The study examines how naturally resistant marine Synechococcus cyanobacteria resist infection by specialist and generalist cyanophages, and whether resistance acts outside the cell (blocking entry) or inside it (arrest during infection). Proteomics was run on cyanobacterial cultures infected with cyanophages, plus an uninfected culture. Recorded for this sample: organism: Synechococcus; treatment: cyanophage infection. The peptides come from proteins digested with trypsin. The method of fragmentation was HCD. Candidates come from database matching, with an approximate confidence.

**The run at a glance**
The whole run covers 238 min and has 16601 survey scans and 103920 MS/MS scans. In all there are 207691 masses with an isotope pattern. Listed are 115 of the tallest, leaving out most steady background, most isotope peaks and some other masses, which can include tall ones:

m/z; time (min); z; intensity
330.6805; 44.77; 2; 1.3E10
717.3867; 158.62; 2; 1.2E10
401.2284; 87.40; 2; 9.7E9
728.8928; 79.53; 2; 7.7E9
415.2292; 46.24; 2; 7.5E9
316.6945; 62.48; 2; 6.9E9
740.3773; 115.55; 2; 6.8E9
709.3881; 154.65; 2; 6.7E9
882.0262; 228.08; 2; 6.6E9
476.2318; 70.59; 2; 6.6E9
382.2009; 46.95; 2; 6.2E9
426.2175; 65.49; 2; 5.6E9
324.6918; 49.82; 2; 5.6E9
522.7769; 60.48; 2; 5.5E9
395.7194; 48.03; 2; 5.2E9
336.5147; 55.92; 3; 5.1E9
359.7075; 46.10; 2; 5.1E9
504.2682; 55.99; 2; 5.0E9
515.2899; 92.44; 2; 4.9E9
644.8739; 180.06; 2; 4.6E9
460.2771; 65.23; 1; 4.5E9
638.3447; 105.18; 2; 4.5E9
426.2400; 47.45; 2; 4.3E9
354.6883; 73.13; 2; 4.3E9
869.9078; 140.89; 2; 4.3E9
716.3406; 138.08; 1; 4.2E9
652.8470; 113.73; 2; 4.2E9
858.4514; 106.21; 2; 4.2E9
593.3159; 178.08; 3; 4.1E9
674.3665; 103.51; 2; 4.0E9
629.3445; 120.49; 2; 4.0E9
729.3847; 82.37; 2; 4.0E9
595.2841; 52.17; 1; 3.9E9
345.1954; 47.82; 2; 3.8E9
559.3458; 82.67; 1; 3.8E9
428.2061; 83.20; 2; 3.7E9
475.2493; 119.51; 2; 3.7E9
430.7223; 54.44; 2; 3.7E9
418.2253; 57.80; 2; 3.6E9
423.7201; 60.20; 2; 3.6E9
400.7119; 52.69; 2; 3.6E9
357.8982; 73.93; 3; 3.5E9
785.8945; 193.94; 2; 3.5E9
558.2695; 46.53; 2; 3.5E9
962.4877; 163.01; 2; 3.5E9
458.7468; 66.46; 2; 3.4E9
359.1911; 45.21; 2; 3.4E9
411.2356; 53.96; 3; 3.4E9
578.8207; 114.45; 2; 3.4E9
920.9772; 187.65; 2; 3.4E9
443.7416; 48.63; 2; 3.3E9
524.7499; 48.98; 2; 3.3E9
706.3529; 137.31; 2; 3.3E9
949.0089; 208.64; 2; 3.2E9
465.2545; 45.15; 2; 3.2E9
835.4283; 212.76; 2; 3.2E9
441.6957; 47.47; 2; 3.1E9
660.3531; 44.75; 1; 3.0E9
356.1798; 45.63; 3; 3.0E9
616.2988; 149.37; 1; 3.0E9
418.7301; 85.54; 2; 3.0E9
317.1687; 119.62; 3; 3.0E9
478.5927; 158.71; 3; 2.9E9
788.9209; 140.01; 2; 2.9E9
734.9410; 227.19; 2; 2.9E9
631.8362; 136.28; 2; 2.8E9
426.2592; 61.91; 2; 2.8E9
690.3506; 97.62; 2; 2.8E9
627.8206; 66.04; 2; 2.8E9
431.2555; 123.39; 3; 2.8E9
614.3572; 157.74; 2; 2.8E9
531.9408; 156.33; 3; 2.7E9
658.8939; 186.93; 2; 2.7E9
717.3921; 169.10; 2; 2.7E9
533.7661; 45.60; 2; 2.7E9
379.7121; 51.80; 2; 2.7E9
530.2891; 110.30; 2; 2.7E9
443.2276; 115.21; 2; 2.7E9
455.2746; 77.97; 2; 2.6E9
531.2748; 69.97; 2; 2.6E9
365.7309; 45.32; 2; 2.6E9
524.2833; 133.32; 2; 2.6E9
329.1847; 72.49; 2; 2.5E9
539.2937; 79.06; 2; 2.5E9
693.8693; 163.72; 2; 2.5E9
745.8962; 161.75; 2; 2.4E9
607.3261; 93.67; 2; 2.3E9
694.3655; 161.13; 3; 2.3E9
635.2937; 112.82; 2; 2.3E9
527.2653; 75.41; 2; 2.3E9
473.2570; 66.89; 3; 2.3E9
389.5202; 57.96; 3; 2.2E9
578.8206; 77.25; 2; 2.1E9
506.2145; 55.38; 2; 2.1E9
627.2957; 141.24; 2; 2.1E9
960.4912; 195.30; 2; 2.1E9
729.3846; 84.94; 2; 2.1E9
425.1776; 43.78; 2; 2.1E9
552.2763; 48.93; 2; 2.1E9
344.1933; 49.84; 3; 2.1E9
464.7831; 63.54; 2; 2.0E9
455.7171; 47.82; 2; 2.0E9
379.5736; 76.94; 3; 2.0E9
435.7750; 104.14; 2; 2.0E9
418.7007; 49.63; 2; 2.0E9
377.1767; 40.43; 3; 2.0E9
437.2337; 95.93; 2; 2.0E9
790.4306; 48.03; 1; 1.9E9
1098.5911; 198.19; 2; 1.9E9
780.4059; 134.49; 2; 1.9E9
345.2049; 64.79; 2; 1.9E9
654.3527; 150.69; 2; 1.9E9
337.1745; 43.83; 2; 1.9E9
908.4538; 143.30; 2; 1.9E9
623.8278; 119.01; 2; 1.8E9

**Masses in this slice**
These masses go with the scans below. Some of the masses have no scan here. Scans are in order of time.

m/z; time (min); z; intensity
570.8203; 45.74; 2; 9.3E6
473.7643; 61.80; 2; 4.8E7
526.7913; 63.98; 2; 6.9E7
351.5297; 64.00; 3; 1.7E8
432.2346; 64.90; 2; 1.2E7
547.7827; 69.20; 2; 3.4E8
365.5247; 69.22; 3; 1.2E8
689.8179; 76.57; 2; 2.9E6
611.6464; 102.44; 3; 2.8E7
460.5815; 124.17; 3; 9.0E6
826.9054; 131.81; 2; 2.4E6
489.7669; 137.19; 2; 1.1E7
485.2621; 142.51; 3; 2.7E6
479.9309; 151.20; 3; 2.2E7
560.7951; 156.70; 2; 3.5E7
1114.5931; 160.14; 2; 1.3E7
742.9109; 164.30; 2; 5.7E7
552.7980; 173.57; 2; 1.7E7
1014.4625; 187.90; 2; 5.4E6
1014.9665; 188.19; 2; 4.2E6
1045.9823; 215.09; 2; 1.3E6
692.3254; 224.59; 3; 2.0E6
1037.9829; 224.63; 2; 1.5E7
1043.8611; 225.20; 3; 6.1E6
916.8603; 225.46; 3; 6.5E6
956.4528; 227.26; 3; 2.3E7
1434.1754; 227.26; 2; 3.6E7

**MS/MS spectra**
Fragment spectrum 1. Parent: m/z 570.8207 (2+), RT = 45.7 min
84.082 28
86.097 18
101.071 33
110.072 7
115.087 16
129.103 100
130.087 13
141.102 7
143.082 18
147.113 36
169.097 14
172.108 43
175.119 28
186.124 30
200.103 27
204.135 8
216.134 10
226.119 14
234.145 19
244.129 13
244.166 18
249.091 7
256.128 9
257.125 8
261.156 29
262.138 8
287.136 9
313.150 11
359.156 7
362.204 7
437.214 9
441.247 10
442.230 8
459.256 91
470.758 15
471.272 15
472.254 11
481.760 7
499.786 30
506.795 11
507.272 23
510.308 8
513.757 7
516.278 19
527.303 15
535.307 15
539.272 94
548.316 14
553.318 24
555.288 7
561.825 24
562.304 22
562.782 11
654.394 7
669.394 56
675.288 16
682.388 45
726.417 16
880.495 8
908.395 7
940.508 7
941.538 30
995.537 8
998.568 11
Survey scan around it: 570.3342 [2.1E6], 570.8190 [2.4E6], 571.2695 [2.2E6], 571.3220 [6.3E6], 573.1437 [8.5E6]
Fragment ions: none
Assignment: no peptide assigned

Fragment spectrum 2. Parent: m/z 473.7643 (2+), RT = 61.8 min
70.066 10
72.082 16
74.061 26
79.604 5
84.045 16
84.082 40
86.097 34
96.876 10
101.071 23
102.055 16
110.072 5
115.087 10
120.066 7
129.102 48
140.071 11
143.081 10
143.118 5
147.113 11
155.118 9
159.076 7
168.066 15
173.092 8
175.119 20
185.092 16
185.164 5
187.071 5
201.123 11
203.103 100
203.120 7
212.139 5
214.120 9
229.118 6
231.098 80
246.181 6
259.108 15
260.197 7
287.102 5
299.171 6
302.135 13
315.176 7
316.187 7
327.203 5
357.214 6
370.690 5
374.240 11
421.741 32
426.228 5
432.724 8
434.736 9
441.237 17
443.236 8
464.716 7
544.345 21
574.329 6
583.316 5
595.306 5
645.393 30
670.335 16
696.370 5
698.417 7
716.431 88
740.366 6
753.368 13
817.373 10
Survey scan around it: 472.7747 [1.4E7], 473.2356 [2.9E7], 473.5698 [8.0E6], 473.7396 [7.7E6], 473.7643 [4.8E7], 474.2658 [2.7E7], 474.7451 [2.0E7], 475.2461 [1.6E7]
Fragment ions: [(147.113, "y1 +K"), (246.181, "y2 +V"), (374.240, "y3 +Q"), (544.345, "y5 +GI"), (645.393, "y6 +T"), (716.431, "y7 +A"), (231.098, "b2 +TE"), (302.135, "b3 +A"), (129.102, "y1-H2O"), (357.214, "y3-NH3"), (698.417, "y7-H2O"), (74.061, "a1"), (203.103, "a2"), (159.076, "internal TG"), (173.092, "internal AT"), (299.171, "internal GIQ"), (72.082, "imm. V"), (84.045, "imm. E-H2O"), (84.082, "imm. K-NH3"), (86.097, "imm. L/I"), (101.071, "imm. Q"), (102.055, "imm. E")]
Assignment: TEATGIQVK 0.99

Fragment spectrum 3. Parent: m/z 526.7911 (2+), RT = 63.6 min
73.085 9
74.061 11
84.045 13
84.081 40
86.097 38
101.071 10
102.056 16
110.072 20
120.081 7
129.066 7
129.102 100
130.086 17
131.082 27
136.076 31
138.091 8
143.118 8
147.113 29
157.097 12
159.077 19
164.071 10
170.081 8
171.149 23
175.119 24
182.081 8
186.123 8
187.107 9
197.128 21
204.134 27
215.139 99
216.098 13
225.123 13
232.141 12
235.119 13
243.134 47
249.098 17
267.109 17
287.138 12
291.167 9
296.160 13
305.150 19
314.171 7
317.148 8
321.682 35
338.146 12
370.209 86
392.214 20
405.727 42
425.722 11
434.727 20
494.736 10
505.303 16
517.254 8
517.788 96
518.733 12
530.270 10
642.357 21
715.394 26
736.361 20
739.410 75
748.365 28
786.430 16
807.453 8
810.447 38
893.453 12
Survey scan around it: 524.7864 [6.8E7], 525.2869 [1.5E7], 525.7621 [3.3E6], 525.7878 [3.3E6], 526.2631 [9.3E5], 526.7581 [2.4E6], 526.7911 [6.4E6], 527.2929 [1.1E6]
Fragment ions: [(147.113, "y1 +K"), (204.134, "y2 +G"), (291.167, "y3 +S"), (392.214, "y4 +T"), (505.303, "y5 +L"), (642.357, "y6 +H"), (321.682, "y6^2+"), (739.410, "y7 +P"), (370.209, "y7^2+"), (810.447, "y8 +A"), (405.727, "y8^2+"), (243.134, "b2 +EI"), (314.171, "b3 +A"), (129.102, "y1-H2O"), (130.086, "y1-NH3"), (186.123, "y2-H2O"), (187.107, "y2-NH3"), (225.123, "b2-H2O"), (296.160, "b3-H2O"), (530.270, "b5-H2O"), (102.056, "a1"), (215.139, "a2"), (517.788, "parent-H2O^2+"), (235.119, "internal PH"), (74.061, "imm. T"), (84.045, "imm. E-H2O"), (84.081, "imm. K-NH3"), (86.097, "imm. L/I"), (110.072, "imm. H")]
Assignment: EIAPHLTSGK 0.99

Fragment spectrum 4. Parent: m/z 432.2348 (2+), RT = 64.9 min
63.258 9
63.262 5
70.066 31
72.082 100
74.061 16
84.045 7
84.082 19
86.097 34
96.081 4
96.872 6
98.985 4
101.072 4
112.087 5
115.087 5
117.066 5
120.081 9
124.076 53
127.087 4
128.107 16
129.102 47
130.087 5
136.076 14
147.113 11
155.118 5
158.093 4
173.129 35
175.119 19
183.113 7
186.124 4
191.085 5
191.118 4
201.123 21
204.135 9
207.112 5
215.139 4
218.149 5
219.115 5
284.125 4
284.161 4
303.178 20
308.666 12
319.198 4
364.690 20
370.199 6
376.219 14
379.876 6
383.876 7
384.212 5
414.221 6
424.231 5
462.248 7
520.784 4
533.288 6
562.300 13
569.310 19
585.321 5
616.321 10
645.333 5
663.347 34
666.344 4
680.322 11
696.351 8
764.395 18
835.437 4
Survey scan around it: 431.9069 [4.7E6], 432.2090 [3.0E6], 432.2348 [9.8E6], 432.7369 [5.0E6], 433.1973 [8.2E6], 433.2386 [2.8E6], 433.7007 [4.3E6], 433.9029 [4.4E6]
Fragment ions: [(147.113, "y1 +K"), (218.149, "y2 +A"), (319.198, "y3 +T"), (376.219, "y4 +G"), (562.300, "y5 +W"), (663.347, "y6 +T"), (764.395, "y7 +T"), (201.123, "b2 +VT"), (129.102, "y1-H2O"), (130.087, "y1-NH3"), (645.333, "y6-H2O"), (183.113, "b2-H2O"), (284.161, "b3-H2O"), (173.129, "a2"), (72.082, "imm. V"), (74.061, "imm. T"), (84.082, "imm. K-NH3")]
Assignment: VTTWGTAK 0.99

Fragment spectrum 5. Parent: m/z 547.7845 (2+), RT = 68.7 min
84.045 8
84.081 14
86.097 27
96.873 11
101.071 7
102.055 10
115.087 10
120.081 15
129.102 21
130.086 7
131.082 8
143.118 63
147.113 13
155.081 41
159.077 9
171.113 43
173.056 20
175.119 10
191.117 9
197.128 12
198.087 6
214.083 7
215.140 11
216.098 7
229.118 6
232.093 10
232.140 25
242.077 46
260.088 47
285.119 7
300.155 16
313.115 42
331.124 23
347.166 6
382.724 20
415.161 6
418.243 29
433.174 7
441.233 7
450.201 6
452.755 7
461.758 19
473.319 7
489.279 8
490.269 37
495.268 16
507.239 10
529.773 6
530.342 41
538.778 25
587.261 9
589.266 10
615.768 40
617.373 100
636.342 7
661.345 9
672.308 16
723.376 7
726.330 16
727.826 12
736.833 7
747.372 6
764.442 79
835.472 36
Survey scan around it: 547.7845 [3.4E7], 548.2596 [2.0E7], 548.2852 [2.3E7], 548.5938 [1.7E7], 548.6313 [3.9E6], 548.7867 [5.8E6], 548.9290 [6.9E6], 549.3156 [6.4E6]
Fragment ions: [(147.113, "y1 +K"), (473.319, "y4 +GLR"), (530.342, "y5 +G"), (617.373, "y6 +S"), (764.442, "y7 +F"), (382.724, "y7^2+"), (835.472, "y8 +A"), (418.243, "y8^2+"), (461.758, "y9^2+ +S"), (490.269, "y10^2+ +G"), (173.056, "b2 +DG"), (260.088, "b3 +S"), (331.124, "b4 +A"), (129.102, "y1-H2O"), (130.086, "y1-NH3"), (452.755, "y9-H2O^2+"), (242.077, "b3-H2O"), (313.115, "b4-H2O"), (232.093, "a3"), (538.778, "parent-H2O^2+"), (131.082, "internal SA-CO"), (143.118, "internal GL-CO"), (159.077, "internal SA"), (171.113, "internal GL"), (198.087, "internal GSA-H2O"), (216.098, "internal GSA"), (84.081, "imm. K-NH3"), (86.097, "imm. L/I"), (120.081, "imm. F")]
Assignment: DGSAFSGGLRK 0.99

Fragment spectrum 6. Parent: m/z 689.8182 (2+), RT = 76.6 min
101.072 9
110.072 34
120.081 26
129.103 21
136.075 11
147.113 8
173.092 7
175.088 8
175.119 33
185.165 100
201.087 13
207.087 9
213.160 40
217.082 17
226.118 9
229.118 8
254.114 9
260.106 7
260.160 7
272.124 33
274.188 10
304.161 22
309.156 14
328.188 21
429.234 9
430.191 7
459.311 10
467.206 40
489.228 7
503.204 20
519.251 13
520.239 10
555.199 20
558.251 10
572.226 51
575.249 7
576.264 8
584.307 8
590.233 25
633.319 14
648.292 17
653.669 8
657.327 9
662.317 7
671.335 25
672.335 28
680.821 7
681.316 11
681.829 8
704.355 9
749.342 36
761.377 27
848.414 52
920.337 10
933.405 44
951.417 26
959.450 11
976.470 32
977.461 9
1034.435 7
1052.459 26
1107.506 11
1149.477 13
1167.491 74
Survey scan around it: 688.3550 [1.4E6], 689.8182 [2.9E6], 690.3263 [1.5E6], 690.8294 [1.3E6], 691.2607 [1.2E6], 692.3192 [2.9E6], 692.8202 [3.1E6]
Fragment ions: [(175.119, "y1 +R"), (304.161, "y2 +E"), (520.239, "y4 +TD"), (633.319, "y5 +I"), (704.355, "y6 +A"), (761.377, "y7 +G"), (848.414, "y8 +S"), (976.470, "y9 +Q"), (1107.506, "y10 +M"), (201.087, "b2 +EA"), (272.124, "b3 +A"), (503.204, "y4-NH3"), (959.450, "y9-NH3"), (254.114, "b3-H2O"), (173.092, "a2"), (680.821, "parent-H2O^2+"), (101.072, "imm. Q"), (681.316, "parent-H2O^2+ 13C")]
Assignment: EAAMQSGAITDER 0.99

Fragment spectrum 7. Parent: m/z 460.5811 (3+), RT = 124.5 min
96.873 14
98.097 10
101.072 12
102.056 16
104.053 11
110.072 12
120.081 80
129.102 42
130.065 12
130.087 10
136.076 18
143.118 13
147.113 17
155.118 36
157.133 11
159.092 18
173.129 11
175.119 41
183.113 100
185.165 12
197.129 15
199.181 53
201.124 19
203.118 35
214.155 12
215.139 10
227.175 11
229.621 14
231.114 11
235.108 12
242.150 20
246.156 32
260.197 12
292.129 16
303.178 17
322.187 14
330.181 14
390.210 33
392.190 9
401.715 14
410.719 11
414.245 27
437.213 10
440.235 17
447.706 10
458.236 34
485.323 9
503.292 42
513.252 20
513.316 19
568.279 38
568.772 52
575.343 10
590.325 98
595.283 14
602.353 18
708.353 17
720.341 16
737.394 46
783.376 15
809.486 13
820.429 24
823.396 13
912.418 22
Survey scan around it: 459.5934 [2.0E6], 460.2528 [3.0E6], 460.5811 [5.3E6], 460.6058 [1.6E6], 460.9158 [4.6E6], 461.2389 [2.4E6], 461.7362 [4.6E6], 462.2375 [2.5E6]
Fragment ions: [(175.119, "y1 +R"), (303.178, "y2 +Q"), (440.235, "y3 +H"), (783.376, "y6 +DDL"), (392.190, "y6^2+"), (912.418, "y7 +E"), (513.252, "y8^2+ +L"), (227.175, "b2 +LL"), (447.706, "y7-H2O^2+"), (568.279, "y9-H2O^2+"), (568.772, "y9-NH3^2+"), (199.181, "a2"), (101.072, "imm. Q"), (102.056, "imm. E"), (110.072, "imm. H")]
Assignment: LLQLEDDLHQR 0.99

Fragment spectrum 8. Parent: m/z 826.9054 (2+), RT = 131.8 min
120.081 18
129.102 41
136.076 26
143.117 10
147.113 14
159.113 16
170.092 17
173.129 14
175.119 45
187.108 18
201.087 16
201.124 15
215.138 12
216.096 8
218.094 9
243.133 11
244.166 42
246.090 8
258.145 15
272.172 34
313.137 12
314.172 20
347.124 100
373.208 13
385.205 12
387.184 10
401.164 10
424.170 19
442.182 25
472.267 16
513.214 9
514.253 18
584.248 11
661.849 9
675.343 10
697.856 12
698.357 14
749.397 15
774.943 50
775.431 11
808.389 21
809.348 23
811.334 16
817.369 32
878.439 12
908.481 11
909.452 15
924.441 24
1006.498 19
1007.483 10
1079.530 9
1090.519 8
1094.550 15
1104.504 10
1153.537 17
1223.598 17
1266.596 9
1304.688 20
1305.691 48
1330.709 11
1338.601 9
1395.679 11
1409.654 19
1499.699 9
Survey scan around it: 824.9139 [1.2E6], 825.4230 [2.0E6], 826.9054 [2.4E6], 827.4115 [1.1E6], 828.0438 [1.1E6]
Fragment ions: [(175.119, "y1 +R"), (749.397, "y6"), (878.439, "y7 +E"), (1006.498, "y8 +Q"), (1153.537, "y9 +M(ox)"), (1395.679, "y11 +EL"), (187.108, "b2 +SV"), (258.145, "b3 +A"), (387.184, "b4 +E"), (472.267, "y3-H2O"), (675.343, "y5-NH3"), (159.113, "a2")]
Assignment: SVAELM(ox)QEGTTW(ox)LR 0.70

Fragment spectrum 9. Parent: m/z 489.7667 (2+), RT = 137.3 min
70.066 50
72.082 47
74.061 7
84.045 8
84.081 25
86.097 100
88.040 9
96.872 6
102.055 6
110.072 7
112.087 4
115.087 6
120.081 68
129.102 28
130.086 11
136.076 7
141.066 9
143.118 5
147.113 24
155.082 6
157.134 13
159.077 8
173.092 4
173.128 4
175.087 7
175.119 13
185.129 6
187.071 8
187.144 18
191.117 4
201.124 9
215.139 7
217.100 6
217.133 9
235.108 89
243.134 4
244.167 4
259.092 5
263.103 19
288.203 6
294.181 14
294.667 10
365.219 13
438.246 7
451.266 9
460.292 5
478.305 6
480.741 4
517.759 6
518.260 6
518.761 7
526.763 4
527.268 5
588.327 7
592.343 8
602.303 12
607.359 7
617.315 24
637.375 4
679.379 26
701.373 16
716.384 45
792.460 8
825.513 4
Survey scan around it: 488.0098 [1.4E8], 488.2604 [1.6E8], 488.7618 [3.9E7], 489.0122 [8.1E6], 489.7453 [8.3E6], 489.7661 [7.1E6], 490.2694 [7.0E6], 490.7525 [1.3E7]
Fragment ions: [(147.113, "y1 +K"), (294.181, "y2 +F"), (365.219, "y3 +A"), (592.343, "y5 +LN"), (679.379, "y6 +S"), (792.460, "y7 +I"), (187.071, "b2 +AD"), (129.102, "y1-H2O"), (130.086, "y1-NH3"), (159.077, "a2"), (84.081, "imm. K-NH3"), (86.097, "imm. L/I"), (88.040, "imm. D"), (120.081, "imm. F")]
Assignment: ADISLNAFK 0.98

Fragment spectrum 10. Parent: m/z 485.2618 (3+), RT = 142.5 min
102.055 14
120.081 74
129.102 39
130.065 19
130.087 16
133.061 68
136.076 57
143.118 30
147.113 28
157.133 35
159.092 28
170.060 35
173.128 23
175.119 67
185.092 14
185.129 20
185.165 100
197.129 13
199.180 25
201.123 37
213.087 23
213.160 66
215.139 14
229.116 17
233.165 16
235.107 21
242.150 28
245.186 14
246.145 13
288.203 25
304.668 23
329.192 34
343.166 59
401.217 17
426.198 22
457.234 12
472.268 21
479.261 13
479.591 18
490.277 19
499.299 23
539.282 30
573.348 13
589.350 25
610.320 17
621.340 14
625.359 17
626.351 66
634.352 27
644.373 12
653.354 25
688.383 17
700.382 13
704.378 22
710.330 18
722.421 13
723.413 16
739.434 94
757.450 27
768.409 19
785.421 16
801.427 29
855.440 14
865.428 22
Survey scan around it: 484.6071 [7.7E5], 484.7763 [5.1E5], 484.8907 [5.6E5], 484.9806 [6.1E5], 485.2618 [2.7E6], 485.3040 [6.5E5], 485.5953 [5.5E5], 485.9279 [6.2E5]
Fragment ions: [(175.119, "y1 +R"), (288.203, "y2 +L"), (490.277, "y3 +W(ox)"), (589.350, "y4 +V"), (704.378, "y5 +D"), (801.427, "y6 +P"), (401.217, "y6^2+"), (634.352, "y10^2+"), (457.234, "b3 +WNR"), (229.116, "b3^2+"), (653.354, "b5 +PV"), (865.428, "b7 +PD"), (472.268, "y3-H2O"), (625.359, "a5"), (479.261, "parent-H2O^3+"), (479.591, "parent-NH3^3+"), (159.092, "imm. W")]
Assignment: WNRPVPDVW(ox)LR 0.75

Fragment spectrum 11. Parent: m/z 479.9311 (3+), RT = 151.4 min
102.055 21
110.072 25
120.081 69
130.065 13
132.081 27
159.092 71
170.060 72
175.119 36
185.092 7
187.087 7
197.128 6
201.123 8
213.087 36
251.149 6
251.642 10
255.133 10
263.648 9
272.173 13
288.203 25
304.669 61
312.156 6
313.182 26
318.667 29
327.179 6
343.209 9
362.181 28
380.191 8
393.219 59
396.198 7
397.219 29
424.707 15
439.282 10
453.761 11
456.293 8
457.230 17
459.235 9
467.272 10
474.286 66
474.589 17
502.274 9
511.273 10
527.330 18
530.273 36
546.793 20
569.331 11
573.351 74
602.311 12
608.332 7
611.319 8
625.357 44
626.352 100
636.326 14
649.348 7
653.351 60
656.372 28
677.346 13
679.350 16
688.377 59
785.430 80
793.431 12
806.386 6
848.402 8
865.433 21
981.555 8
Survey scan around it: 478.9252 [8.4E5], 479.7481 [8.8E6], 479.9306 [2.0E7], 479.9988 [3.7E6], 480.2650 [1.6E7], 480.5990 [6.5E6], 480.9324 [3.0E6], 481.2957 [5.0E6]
Fragment ions: [(175.119, "y1 +R"), (288.203, "y2 +L"), (474.286, "y3 +W"), (573.351, "y4 +V"), (688.377, "y5 +D"), (785.430, "y6 +P"), (393.219, "y6^2+"), (981.555, "y8 +PV"), (569.331, "y9^2+ +R"), (626.352, "y10^2+ +N"), (457.230, "b3 +WNR"), (653.351, "b5 +PV"), (327.179, "b5^2+"), (865.433, "b7 +PD"), (636.326, "b5-NH3"), (318.667, "b5-NH3^2+"), (848.402, "b7-NH3"), (424.707, "b7-NH3^2+"), (625.357, "a5"), (185.092, "internal PD-CO"), (197.128, "internal PV"), (213.087, "internal PD"), (312.156, "internal VPD"), (467.272, "internal NRPV"), (611.319, "internal PDVWL"), (159.092, "imm. W")]
Assignment: WNRPVPDVWLR 0.99

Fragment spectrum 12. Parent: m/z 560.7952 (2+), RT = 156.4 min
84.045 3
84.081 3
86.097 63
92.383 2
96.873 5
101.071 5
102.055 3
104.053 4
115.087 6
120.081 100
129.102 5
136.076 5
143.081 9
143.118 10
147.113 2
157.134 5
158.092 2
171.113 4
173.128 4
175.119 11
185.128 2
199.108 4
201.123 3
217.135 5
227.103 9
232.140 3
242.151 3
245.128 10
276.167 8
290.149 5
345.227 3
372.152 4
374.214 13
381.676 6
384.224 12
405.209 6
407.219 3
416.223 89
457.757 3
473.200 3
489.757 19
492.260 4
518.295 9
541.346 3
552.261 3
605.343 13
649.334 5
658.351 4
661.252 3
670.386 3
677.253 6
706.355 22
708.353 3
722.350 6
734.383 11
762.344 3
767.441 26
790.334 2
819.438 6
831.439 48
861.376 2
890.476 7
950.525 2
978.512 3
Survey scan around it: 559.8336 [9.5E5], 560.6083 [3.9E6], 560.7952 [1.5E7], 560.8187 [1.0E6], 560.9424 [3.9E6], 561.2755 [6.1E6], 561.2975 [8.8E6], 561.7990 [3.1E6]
Fragment ions: [(175.119, "y1 +R"), (232.140, "y2 +G"), (345.227, "y3 +L"), (492.260, "y4 +M(ox)"), (605.343, "y5 +L"), (734.383, "y6 +E"), (831.439, "y7 +P"), (416.223, "y7^2+"), (978.512, "y8 +F"), (489.757, "y8^2+"), (143.081, "b2 +AA"), (290.149, "b3 +F"), (158.092, "y1-NH3"), (541.346, "y5-CH4SO"), (670.386, "y6-CH4SO"), (767.441, "y7-CH4SO"), (384.224, "y7-CH4SO^2+"), (407.219, "y7-H2O^2+"), (457.757, "y8-CH4SO^2+"), (115.087, "a2"), (143.118, "internal LG-CO"), (171.113, "internal LG"), (199.108, "internal PE-CO"), (217.135, "internal FP-CO"), (227.103, "internal PE"), (245.128, "internal FP"), (84.045, "imm. E-H2O"), (86.097, "imm. L/I"), (102.055, "imm. E"), (104.053, "imm. M"), (120.081, "imm. F")]
Assignment: AAFPELM(ox)LGR 0.99

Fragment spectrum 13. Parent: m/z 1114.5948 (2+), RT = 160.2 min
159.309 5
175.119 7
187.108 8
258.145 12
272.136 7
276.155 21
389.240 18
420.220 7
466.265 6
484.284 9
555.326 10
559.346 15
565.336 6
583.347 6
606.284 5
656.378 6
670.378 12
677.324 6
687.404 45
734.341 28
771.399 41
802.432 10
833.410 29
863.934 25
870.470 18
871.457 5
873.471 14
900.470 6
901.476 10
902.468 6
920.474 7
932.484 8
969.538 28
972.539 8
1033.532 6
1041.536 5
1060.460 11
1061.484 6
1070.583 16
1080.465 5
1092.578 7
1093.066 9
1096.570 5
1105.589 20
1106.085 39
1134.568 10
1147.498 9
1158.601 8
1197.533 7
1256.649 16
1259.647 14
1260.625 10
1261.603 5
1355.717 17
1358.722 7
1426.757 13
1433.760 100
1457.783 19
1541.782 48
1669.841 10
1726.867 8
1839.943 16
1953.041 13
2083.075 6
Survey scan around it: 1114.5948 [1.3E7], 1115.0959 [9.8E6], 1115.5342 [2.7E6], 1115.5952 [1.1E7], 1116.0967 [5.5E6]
Fragment ions: [(276.155, "y2 +EK"), (389.240, "y3 +I"), (559.346, "y5 +GL"), (687.404, "y6 +Q"), (802.432, "y7 +D"), (873.471, "y8 +A"), (972.539, "y9 +V"), (1158.601, "y11 +GE"), (1259.647, "y12 +T"), (1358.722, "y13 +V"), (1457.783, "y14 +V"), (272.136, "b2 +RD"), (484.284, "b4 +VL"), (555.326, "b5 +A"), (656.378, "b6 +T"), (771.399, "b7 +D"), (870.470, "b8 +V"), (969.538, "b9 +V"), (1070.583, "b10 +T"), (1256.649, "b12 +GE"), (1355.717, "b13 +V"), (1426.757, "b14 +A"), (1541.782, "b15 +D"), (1669.841, "b16 +Q"), (1726.867, "b17 +G"), (863.934, "b17^2+"), (1839.943, "b18 +L"), (920.474, "b18^2+"), (1953.041, "b19 +I"), (1041.536, "b20^2+ +E"), (258.145, "y2-H2O"), (670.378, "y6-NH3"), (1105.589, "parent-H2O^2+"), (1106.085, "parent-NH3^2+")]
Assignment: RDVLATDVVTGEVADQGLIEK 0.99

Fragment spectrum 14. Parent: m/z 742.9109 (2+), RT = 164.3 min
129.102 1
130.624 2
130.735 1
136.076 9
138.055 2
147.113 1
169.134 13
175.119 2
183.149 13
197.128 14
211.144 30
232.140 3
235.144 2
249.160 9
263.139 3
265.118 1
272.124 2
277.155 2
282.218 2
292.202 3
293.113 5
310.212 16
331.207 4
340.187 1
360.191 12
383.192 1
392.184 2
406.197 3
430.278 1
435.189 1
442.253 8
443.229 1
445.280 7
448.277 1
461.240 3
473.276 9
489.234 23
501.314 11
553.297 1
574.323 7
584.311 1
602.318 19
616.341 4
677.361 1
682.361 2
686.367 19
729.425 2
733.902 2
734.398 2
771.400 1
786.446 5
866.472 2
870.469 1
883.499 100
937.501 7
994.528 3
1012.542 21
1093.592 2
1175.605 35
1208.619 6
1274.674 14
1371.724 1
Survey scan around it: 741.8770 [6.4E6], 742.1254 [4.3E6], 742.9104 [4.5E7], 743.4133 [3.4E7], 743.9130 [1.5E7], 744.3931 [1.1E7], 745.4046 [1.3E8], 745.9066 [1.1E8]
Fragment ions: [(175.119, "y1 +R"), (232.140, "y2 +G"), (331.207, "y3 +V"), (430.278, "y4 +V"), (501.314, "y5 +A"), (616.341, "y6 +D"), (729.425, "y7 +L"), (786.446, "y8 +G"), (883.499, "y9 +P"), (442.253, "y9^2+"), (1012.542, "y10 +E"), (1175.605, "y11 +Y"), (1274.674, "y12 +V"), (1371.724, "y13 +P"), (686.367, "y13^2+"), (211.144, "b2 +LP"), (310.212, "b3 +V"), (473.276, "b4 +Y"), (602.318, "b5 +E"), (866.472, "y9-NH3"), (994.528, "y10-H2O"), (677.361, "y13-H2O^2+"), (292.202, "b3-H2O"), (584.311, "b5-H2O"), (183.149, "a2"), (282.218, "a3"), (445.280, "a4"), (574.323, "a5"), (733.902, "parent-H2O^2+"), (734.398, "parent-NH3^2+"), (169.134, "internal PV-CO"), (197.128, "internal PV"), (235.144, "internal VY-CO"), (263.139, "internal VY"), (265.118, "internal YE-CO"), (293.113, "internal YE"), (360.191, "internal PVY"), (383.192, "internal PGLD"), (392.184, "internal VYE"), (489.234, "internal PVYE"), (553.297, "internal PGLDAV"), (136.076, "imm. Y")]
Assignment: LPVYEPGLDAVVGR 0.99

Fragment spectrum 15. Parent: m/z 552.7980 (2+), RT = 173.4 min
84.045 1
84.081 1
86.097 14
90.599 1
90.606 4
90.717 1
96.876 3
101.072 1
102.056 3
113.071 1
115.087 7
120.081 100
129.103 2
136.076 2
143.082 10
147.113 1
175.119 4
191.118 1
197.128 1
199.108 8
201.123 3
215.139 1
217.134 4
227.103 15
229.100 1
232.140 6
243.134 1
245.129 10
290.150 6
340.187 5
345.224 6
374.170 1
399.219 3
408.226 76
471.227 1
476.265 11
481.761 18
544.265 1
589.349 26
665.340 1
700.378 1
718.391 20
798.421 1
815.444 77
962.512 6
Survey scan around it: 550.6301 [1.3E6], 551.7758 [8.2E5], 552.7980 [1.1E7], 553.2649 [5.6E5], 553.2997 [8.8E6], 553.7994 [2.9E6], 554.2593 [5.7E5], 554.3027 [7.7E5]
Against scan 12, the neutral mass is about 15.99 Da lighter. The peaks in common include scan 12's b2, b3, y1, y2 and y3. Moved by the same mass, divided by the ion's charge: scan 12's y4 to 476.265, y5 to 589.349, y6 to 718.391, y7 to 815.444, y7^2+ to 408.226.
Fragment ions: [(175.119, "y1 +R"), (232.140, "y2 +G"), (345.224, "y3 +L"), (476.265, "y4 +M"), (589.349, "y5 +L"), (718.391, "y6 +E"), (815.444, "y7 +P"), (408.226, "y7^2+"), (962.512, "y8 +F"), (481.761, "y8^2+"), (143.082, "b2 +AA"), (290.150, "b3 +F"), (700.378, "y6-H2O"), (798.421, "y7-NH3"), (399.219, "y7-H2O^2+"), (115.087, "a2"), (199.108, "internal PE-CO"), (215.139, "internal EL-CO"), (217.134, "internal FP-CO"), (227.103, "internal PE"), (243.134, "internal EL"), (245.129, "internal FP"), (340.187, "internal PEL"), (374.170, "internal FPE"), (471.227, "internal PELM"), (84.045, "imm. E-H2O"), (86.097, "imm. L/I"), (102.056, "imm. E"), (120.081, "imm. F")]
Assignment: AAFPELMLGR 0.99

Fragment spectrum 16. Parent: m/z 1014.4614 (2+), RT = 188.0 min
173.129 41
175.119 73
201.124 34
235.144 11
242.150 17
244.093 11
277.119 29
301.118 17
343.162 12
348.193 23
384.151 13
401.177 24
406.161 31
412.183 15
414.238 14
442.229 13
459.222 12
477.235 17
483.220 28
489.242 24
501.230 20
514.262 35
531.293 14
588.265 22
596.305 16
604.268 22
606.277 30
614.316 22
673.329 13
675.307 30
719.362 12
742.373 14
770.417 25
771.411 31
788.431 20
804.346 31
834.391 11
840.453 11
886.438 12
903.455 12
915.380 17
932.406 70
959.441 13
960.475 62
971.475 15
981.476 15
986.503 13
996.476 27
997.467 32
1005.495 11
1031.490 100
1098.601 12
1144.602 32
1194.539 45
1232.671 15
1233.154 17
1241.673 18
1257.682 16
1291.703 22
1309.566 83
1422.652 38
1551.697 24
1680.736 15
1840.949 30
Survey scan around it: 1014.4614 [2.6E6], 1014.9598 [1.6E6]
Fragment ions: [(175.119, "y1 +R"), (489.242, "y4 +NAE"), (604.268, "y5 +D"), (675.307, "y6 +A"), (804.346, "y7 +E"), (932.406, "y8 +Q"), (1194.539, "y10 +YV"), (1309.566, "y11 +D"), (1422.652, "y12 +I"), (1551.697, "y13 +E"), (1680.736, "y14 +E"), (201.124, "b2 +SL"), (348.193, "b3 +F"), (477.235, "b4 +E"), (606.277, "b5 +E"), (719.362, "b6 +I"), (834.391, "b7 +D"), (915.380, "y8-NH3"), (459.222, "b4-H2O"), (588.265, "b5-H2O"), (173.129, "a2"), (277.119, "internal FE"), (406.161, "internal FEE")]
Assignment: SLFEEIDYVQEADNAER 0.99

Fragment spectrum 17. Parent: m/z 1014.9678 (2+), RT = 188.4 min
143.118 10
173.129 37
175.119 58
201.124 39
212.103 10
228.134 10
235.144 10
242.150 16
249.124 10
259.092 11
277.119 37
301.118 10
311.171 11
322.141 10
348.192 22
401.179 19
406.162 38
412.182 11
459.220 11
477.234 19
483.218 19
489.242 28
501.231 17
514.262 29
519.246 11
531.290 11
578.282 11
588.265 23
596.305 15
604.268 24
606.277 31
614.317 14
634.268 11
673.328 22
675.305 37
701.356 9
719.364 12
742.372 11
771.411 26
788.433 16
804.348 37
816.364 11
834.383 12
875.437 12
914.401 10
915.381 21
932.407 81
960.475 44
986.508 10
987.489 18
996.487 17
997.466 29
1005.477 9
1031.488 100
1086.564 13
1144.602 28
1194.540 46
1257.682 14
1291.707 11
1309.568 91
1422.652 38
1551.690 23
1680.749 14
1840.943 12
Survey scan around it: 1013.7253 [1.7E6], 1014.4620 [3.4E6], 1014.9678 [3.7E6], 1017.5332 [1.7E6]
Fragment ions: [(175.119, "y1 +R"), (489.242, "y4 +NAE"), (604.268, "y5 +D"), (675.305, "y6 +A"), (804.348, "y7 +E"), (932.407, "y8 +Q"), (1194.540, "y10 +YV"), (1309.568, "y11 +D"), (1422.652, "y12 +I"), (1551.690, "y13 +E"), (1680.749, "y14 +E"), (914.401, "y15^2+ +F"), (201.124, "b2 +SL"), (348.192, "b3 +F"), (477.234, "b4 +E"), (606.277, "b5 +E"), (719.364, "b6 +I"), (834.383, "b7 +D"), (915.381, "y8-NH3"), (459.220, "b4-H2O"), (588.265, "b5-H2O"), (701.356, "b6-H2O"), (173.129, "a2"), (578.282, "a5"), (228.134, "internal VQ"), (249.124, "internal FE-CO"), (259.092, "internal EE"), (277.119, "internal FE"), (406.162, "internal FEE"), (519.246, "internal LFEE")]
Assignment: SLFEEIDYVQEADNAER picked at isotope +1 0.99

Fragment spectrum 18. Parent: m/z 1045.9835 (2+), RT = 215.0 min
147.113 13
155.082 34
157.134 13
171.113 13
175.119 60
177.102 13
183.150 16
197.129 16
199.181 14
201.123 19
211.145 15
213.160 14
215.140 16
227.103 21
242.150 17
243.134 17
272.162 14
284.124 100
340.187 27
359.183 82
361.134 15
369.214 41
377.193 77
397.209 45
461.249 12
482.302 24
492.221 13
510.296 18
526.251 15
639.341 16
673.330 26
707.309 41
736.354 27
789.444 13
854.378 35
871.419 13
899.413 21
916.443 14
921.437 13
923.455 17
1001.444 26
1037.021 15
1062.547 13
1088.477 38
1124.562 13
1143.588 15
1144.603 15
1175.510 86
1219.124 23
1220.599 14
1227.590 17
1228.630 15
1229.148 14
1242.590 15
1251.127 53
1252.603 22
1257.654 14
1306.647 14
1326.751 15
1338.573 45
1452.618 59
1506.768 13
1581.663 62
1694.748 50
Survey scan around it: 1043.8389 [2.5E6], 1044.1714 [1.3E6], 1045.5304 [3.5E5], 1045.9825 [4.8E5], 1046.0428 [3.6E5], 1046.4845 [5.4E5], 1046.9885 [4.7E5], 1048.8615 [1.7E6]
Fragment ions: [(175.119, "y1 +R"), (377.193, "y2 +W(ox)"), (492.221, "y3 +D"), (707.309, "y5 +SQ"), (854.378, "y6 +F"), (1001.444, "y7 +F"), (1088.477, "y8 +S"), (1175.510, "y9 +S"), (1338.573, "y10 +Y"), (1452.618, "y11 +N"), (1581.663, "y12 +E"), (1694.748, "y13 +L"), (155.082, "b2 +GP"), (284.124, "b3 +E"), (397.209, "b4 +I"), (510.296, "b5 +L"), (639.341, "b6 +E"), (916.443, "b8 +NY"), (359.183, "y2-H2O"), (736.354, "b7-NH3"), (899.413, "b8-NH3"), (369.214, "a4"), (215.140, "internal EI-CO"), (227.103, "internal PE"), (243.134, "internal EI"), (340.187, "internal PEI")]
Assignment: GPEILENYSSFFSQDW(ox)R 0.90

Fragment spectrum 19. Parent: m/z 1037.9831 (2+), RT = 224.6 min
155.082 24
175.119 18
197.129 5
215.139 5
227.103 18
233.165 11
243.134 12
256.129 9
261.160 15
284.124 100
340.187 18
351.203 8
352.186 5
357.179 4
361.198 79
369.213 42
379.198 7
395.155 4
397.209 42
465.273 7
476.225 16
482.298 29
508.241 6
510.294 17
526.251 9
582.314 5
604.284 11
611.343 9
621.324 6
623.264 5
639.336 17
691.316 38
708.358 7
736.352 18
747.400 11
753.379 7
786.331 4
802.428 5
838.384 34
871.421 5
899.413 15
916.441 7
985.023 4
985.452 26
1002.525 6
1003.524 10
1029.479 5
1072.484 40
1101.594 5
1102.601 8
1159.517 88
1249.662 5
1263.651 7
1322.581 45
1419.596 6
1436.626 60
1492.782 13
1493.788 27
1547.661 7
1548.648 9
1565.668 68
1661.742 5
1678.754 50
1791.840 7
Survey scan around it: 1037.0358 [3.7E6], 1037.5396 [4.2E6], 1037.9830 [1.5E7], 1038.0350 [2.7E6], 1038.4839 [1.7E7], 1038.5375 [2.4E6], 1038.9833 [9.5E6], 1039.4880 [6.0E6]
Compared with scan 18, the neutral mass is about 16.00 Da lighter. Shared peaks include scan 18's b2, b3, b4, b5, b6, b8 and y1. Shifted by that mass: scan 18's y2 to 361.198, y3 to 476.225, y5 to 691.316, y6 to 838.384, y7 to 985.452.
Fragment ions: [(175.119, "y1 +R"), (361.198, "y2 +W"), (476.225, "y3 +D"), (604.284, "y4 +Q"), (691.316, "y5 +S"), (838.384, "y6 +F"), (985.452, "y7 +F"), (1072.484, "y8 +S"), (1159.517, "y9 +S"), (1322.581, "y10 +Y"), (1436.626, "y11 +N"), (1565.668, "y12 +E"), (1678.754, "y13 +L"), (1791.840, "y14 +I"), (155.082, "b2 +GP"), (284.124, "b3 +E"), (397.209, "b4 +I"), (510.294, "b5 +L"), (639.336, "b6 +E"), (753.379, "b7 +N"), (916.441, "b8 +Y"), (1419.596, "y11-NH3"), (1547.661, "y12-H2O"), (1548.648, "y12-NH3"), (379.198, "b4-H2O"), (621.324, "b6-H2O"), (736.352, "b7-NH3"), (899.413, "b8-NH3"), (256.129, "a3"), (369.213, "a4"), (482.298, "a5"), (611.343, "a6"), (215.139, "internal EI-CO"), (227.103, "internal PE"), (243.134, "internal EI"), (340.187, "internal PEI"), (357.179, "internal LEN"), (582.314, "internal PEILE")]
Assignment: GPEILENYSSFFSQDWR 0.99

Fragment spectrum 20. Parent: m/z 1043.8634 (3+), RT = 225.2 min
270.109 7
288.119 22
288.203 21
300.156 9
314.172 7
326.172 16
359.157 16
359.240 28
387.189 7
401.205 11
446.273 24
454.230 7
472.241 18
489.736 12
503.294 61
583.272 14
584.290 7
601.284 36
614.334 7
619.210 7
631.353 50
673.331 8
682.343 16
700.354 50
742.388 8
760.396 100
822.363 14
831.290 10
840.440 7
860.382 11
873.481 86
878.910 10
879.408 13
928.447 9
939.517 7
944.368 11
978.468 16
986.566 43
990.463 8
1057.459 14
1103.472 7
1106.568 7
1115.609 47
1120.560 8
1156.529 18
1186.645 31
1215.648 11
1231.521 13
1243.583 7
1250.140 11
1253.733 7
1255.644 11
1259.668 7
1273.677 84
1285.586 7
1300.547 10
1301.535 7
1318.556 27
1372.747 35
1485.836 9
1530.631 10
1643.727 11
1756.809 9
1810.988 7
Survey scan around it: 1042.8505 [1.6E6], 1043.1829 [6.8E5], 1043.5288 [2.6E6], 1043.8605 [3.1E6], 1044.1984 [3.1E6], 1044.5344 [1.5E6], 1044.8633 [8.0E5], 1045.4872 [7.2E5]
Fragment ions: [(288.203, "y2 +LR"), (359.240, "y3 +A"), (446.273, "y4 +S"), (503.294, "y5 +G"), (631.353, "y6 +Q"), (760.396, "y7 +E"), (873.481, "y8 +L"), (986.566, "y9 +I"), (1115.609, "y10 +E"), (1186.645, "y11 +A"), (1273.677, "y12 +S"), (1372.747, "y13 +V"), (1485.836, "y14 +L"), (1810.988, "y17 +PDL"), (288.119, "b3 +ASE"), (359.157, "b4 +A"), (472.241, "b5 +L"), (601.284, "b6 +E"), (700.354, "b7 +V"), (860.382, "b8 +C(cam)"), (1103.472, "b10 +QD"), (1231.521, "b11 +Q"), (1318.556, "b12 +S"), (1530.631, "b14 +PD"), (1643.727, "b15 +L"), (1756.809, "b16 +L"), (742.388, "y7-H2O"), (270.109, "b3-H2O"), (454.230, "b5-H2O"), (583.272, "b6-H2O"), (682.343, "b7-H2O"), (1300.547, "b12-H2O"), (1301.535, "b12-NH3"), (314.172, "internal EAL"), (326.172, "internal PDL"), (387.189, "internal VSAE"), (401.205, "internal SEAL")]
Assignment: ASEALEVC(cam)QDQSPDLLVSAEILEQGSALR picked at isotope +1 0.90

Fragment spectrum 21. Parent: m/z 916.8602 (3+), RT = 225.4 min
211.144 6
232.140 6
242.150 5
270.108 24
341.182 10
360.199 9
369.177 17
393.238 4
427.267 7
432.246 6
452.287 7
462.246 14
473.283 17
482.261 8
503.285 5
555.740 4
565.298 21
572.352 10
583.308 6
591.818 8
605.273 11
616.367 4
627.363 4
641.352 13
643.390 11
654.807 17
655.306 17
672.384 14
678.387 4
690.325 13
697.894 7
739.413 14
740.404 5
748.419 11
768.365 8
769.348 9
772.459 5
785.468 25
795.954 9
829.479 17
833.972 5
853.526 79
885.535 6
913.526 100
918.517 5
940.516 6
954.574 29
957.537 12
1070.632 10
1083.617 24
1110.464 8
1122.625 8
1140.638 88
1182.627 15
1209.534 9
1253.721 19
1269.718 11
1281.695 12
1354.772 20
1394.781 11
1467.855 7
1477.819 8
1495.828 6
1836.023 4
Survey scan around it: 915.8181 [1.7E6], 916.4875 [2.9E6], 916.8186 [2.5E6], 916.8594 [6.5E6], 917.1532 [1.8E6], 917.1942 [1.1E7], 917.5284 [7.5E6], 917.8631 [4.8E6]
Fragment ions: [(232.140, "y2 +GR"), (360.199, "y3 +Q"), (473.283, "y4 +I"), (572.352, "y5 +V"), (643.390, "y6 +A"), (853.526, "y8 +PL"), (427.267, "y8^2+"), (954.574, "y9 +T"), (1083.617, "y10 +E"), (1140.638, "y11 +G"), (1253.721, "y12 +I"), (627.363, "y12^2+"), (1354.772, "y13 +T"), (1467.855, "y14 +L"), (1836.023, "y18"), (918.517, "y18^2+"), (462.246, "b4"), (672.384, "b6 +PL"), (785.468, "b7 +L"), (393.238, "b7^2+"), (913.526, "b8 +Q"), (1182.627, "b11 +PGD"), (591.818, "b11^2+"), (1281.695, "b12 +V"), (641.352, "b12^2+"), (1394.781, "b13 +L"), (697.894, "b13^2+"), (1495.828, "b14 +T"), (748.419, "b14^2+"), (1122.625, "y11-H2O"), (583.308, "b11-NH3^2+"), (1477.819, "b14-H2O"), (739.413, "b14-H2O^2+"), (795.954, "b15-H2O^2+"), (885.535, "a8"), (211.144, "internal PL"), (242.150, "internal LQ"), (270.108, "internal PGD"), (369.177, "internal PGDV"), (452.287, "internal PLLQ"), (482.261, "internal PGDVL")]
Assignment: RYAAPLLQPGDVLTIGETPLAVIQGR 0.90

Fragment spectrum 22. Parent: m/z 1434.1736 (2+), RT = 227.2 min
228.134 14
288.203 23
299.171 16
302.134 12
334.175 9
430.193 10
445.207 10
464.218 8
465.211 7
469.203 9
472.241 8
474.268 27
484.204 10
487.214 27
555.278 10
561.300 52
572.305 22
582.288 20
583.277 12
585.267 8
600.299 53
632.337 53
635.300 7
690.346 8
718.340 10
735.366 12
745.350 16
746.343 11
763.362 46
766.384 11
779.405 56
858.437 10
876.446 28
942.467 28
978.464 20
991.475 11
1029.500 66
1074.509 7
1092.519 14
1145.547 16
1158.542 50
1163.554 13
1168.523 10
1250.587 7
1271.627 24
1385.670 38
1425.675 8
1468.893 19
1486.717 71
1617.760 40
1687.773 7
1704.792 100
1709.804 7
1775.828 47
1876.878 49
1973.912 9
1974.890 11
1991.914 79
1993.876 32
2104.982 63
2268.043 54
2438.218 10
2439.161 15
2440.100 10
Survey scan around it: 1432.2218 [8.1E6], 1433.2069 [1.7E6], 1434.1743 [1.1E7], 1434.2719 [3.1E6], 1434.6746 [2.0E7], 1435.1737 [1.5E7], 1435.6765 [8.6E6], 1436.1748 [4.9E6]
Fragment ions: [(288.203, "y2 +LR"), (474.268, "y4 +GE"), (561.300, "y5 +S"), (632.337, "y6 +A"), (779.405, "y7 +F"), (942.467, "y8 +Y"), (1029.500, "y9 +S"), (1158.542, "y10 +E"), (1271.627, "y11 +L"), (1385.670, "y12 +N"), (1486.717, "y13 +T"), (1617.760, "y14 +M"), (1704.792, "y15 +S"), (1775.828, "y16 +A"), (1876.878, "y17 +T"), (1991.914, "y18 +D"), (2104.982, "y19 +L"), (2268.043, "y20 +Y"), (302.134, "b3 +SDV"), (430.193, "b4 +Q"), (487.214, "b5 +G"), (600.299, "b6 +L"), (763.362, "b7 +Y"), (876.446, "b8 +L"), (991.475, "b9 +D"), (1092.519, "b10 +T"), (1163.554, "b11 +A"), (1250.587, "b12 +S"), (1709.804, "b16"), (1687.773, "y15-NH3"), (1974.890, "y18-NH3"), (469.203, "b5-H2O"), (582.288, "b6-H2O"), (583.277, "b6-NH3"), (745.350, "b7-H2O"), (746.343, "b7-NH3"), (858.437, "b8-H2O"), (1074.509, "b10-H2O"), (1145.547, "b11-H2O"), (572.305, "a6"), (735.366, "a7"), (228.134, "internal VQ"), (299.171, "internal QGL"), (334.175, "internal GLY")]
Assignment: SDVQGLYLDTASMTNLESYFASGELR 0.99

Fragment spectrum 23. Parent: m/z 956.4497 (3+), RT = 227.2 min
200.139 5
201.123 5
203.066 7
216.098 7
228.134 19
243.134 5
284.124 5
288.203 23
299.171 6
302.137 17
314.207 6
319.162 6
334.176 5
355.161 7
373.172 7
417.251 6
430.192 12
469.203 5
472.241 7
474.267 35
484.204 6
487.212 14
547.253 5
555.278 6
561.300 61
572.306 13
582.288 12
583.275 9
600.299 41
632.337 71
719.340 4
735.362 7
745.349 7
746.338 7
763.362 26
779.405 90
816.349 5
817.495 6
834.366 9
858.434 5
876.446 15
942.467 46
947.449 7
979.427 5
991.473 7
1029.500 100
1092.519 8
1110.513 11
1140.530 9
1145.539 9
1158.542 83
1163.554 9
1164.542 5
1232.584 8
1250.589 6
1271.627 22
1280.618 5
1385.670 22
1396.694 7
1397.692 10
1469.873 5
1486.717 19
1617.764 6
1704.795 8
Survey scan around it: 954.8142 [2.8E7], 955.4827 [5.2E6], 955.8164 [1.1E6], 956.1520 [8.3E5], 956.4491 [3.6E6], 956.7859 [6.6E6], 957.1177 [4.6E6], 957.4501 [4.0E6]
The same neutral mass as scan 22, in a different charge state and at about the same time. Shared peaks include scan 22's y8, y9, y10, y11, y12, y13, y14 and y15.
Fragment ions: [(288.203, "y2 +LR"), (474.267, "y4 +GE"), (561.300, "y5 +S"), (632.337, "y6 +A"), (779.405, "y7 +F"), (942.467, "y8 +Y"), (1029.500, "y9 +S"), (1158.542, "y10 +E"), (1271.627, "y11 +L"), (1385.670, "y12 +N"), (1486.717, "y13 +T"), (1617.764, "y14 +M"), (1704.795, "y15 +S"), (203.066, "b2 +SD"), (302.137, "b3 +V"), (430.192, "b4 +Q"), (487.212, "b5 +G"), (600.299, "b6 +L"), (763.362, "b7 +Y"), (876.446, "b8 +L"), (991.473, "b9 +D"), (1092.519, "b10 +T"), (1163.554, "b11 +A"), (1250.589, "b12 +S"), (1140.530, "y10-H2O"), (284.124, "b3-H2O"), (469.203, "b5-H2O"), (582.288, "b6-H2O"), (583.275, "b6-NH3"), (745.349, "b7-H2O"), (746.338, "b7-NH3"), (858.434, "b8-H2O"), (1145.539, "b11-H2O"), (1232.584, "b12-H2O"), (572.306, "a6"), (735.362, "a7"), (200.139, "internal VQ-CO"), (216.098, "internal TN"), (228.134, "internal VQ"), (243.134, "internal LE"), (299.171, "internal QGL"), (334.176, "internal GLY")]
Assignment: SDVQGLYLDTASMTNLESYFASGELR 0.99

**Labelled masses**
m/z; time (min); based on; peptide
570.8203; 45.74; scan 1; unassigned
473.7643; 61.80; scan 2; TEATGIQVK
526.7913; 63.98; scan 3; EIAPHLTSGK
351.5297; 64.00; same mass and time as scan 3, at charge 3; EIAPHLTSGK
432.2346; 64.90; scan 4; VTTWGTAK
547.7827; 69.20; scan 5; DGSAFSGGLRK
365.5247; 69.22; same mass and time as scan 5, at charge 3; DGSAFSGGLRK
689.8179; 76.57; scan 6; EAAMQSGAITDER
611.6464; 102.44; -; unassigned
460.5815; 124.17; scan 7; LLQLEDDLHQR
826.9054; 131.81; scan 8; SVAELM(ox)QEGTTW(ox)LR (uncertain)
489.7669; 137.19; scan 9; ADISLNAFK
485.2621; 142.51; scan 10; WNRPVPDVW(ox)LR (uncertain)
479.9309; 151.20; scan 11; WNRPVPDVWLR
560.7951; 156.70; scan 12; AAFPELM(ox)LGR
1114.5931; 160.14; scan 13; RDVLATDVVTGEVADQGLIEK
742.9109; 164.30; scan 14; LPVYEPGLDAVVGR
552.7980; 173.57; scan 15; AAFPELMLGR
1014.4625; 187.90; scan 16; SLFEEIDYVQEADNAER
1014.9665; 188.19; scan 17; SLFEEIDYVQEADNAER picked at isotope +1
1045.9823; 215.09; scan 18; GPEILENYSSFFSQDW(ox)R
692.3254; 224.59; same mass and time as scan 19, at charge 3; GPEILENYSSFFSQDWR
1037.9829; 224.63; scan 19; GPEILENYSSFFSQDWR
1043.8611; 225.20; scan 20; ASEALEVC(cam)QDQSPDLLVSAEILEQGSALR picked at isotope +1
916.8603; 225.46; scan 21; RYAAPLLQPGDVLTIGETPLAVIQGR
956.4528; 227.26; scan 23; SDVQGLYLDTASMTNLESYFASGELR
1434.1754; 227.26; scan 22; SDVQGLYLDTASMTNLESYFASGELR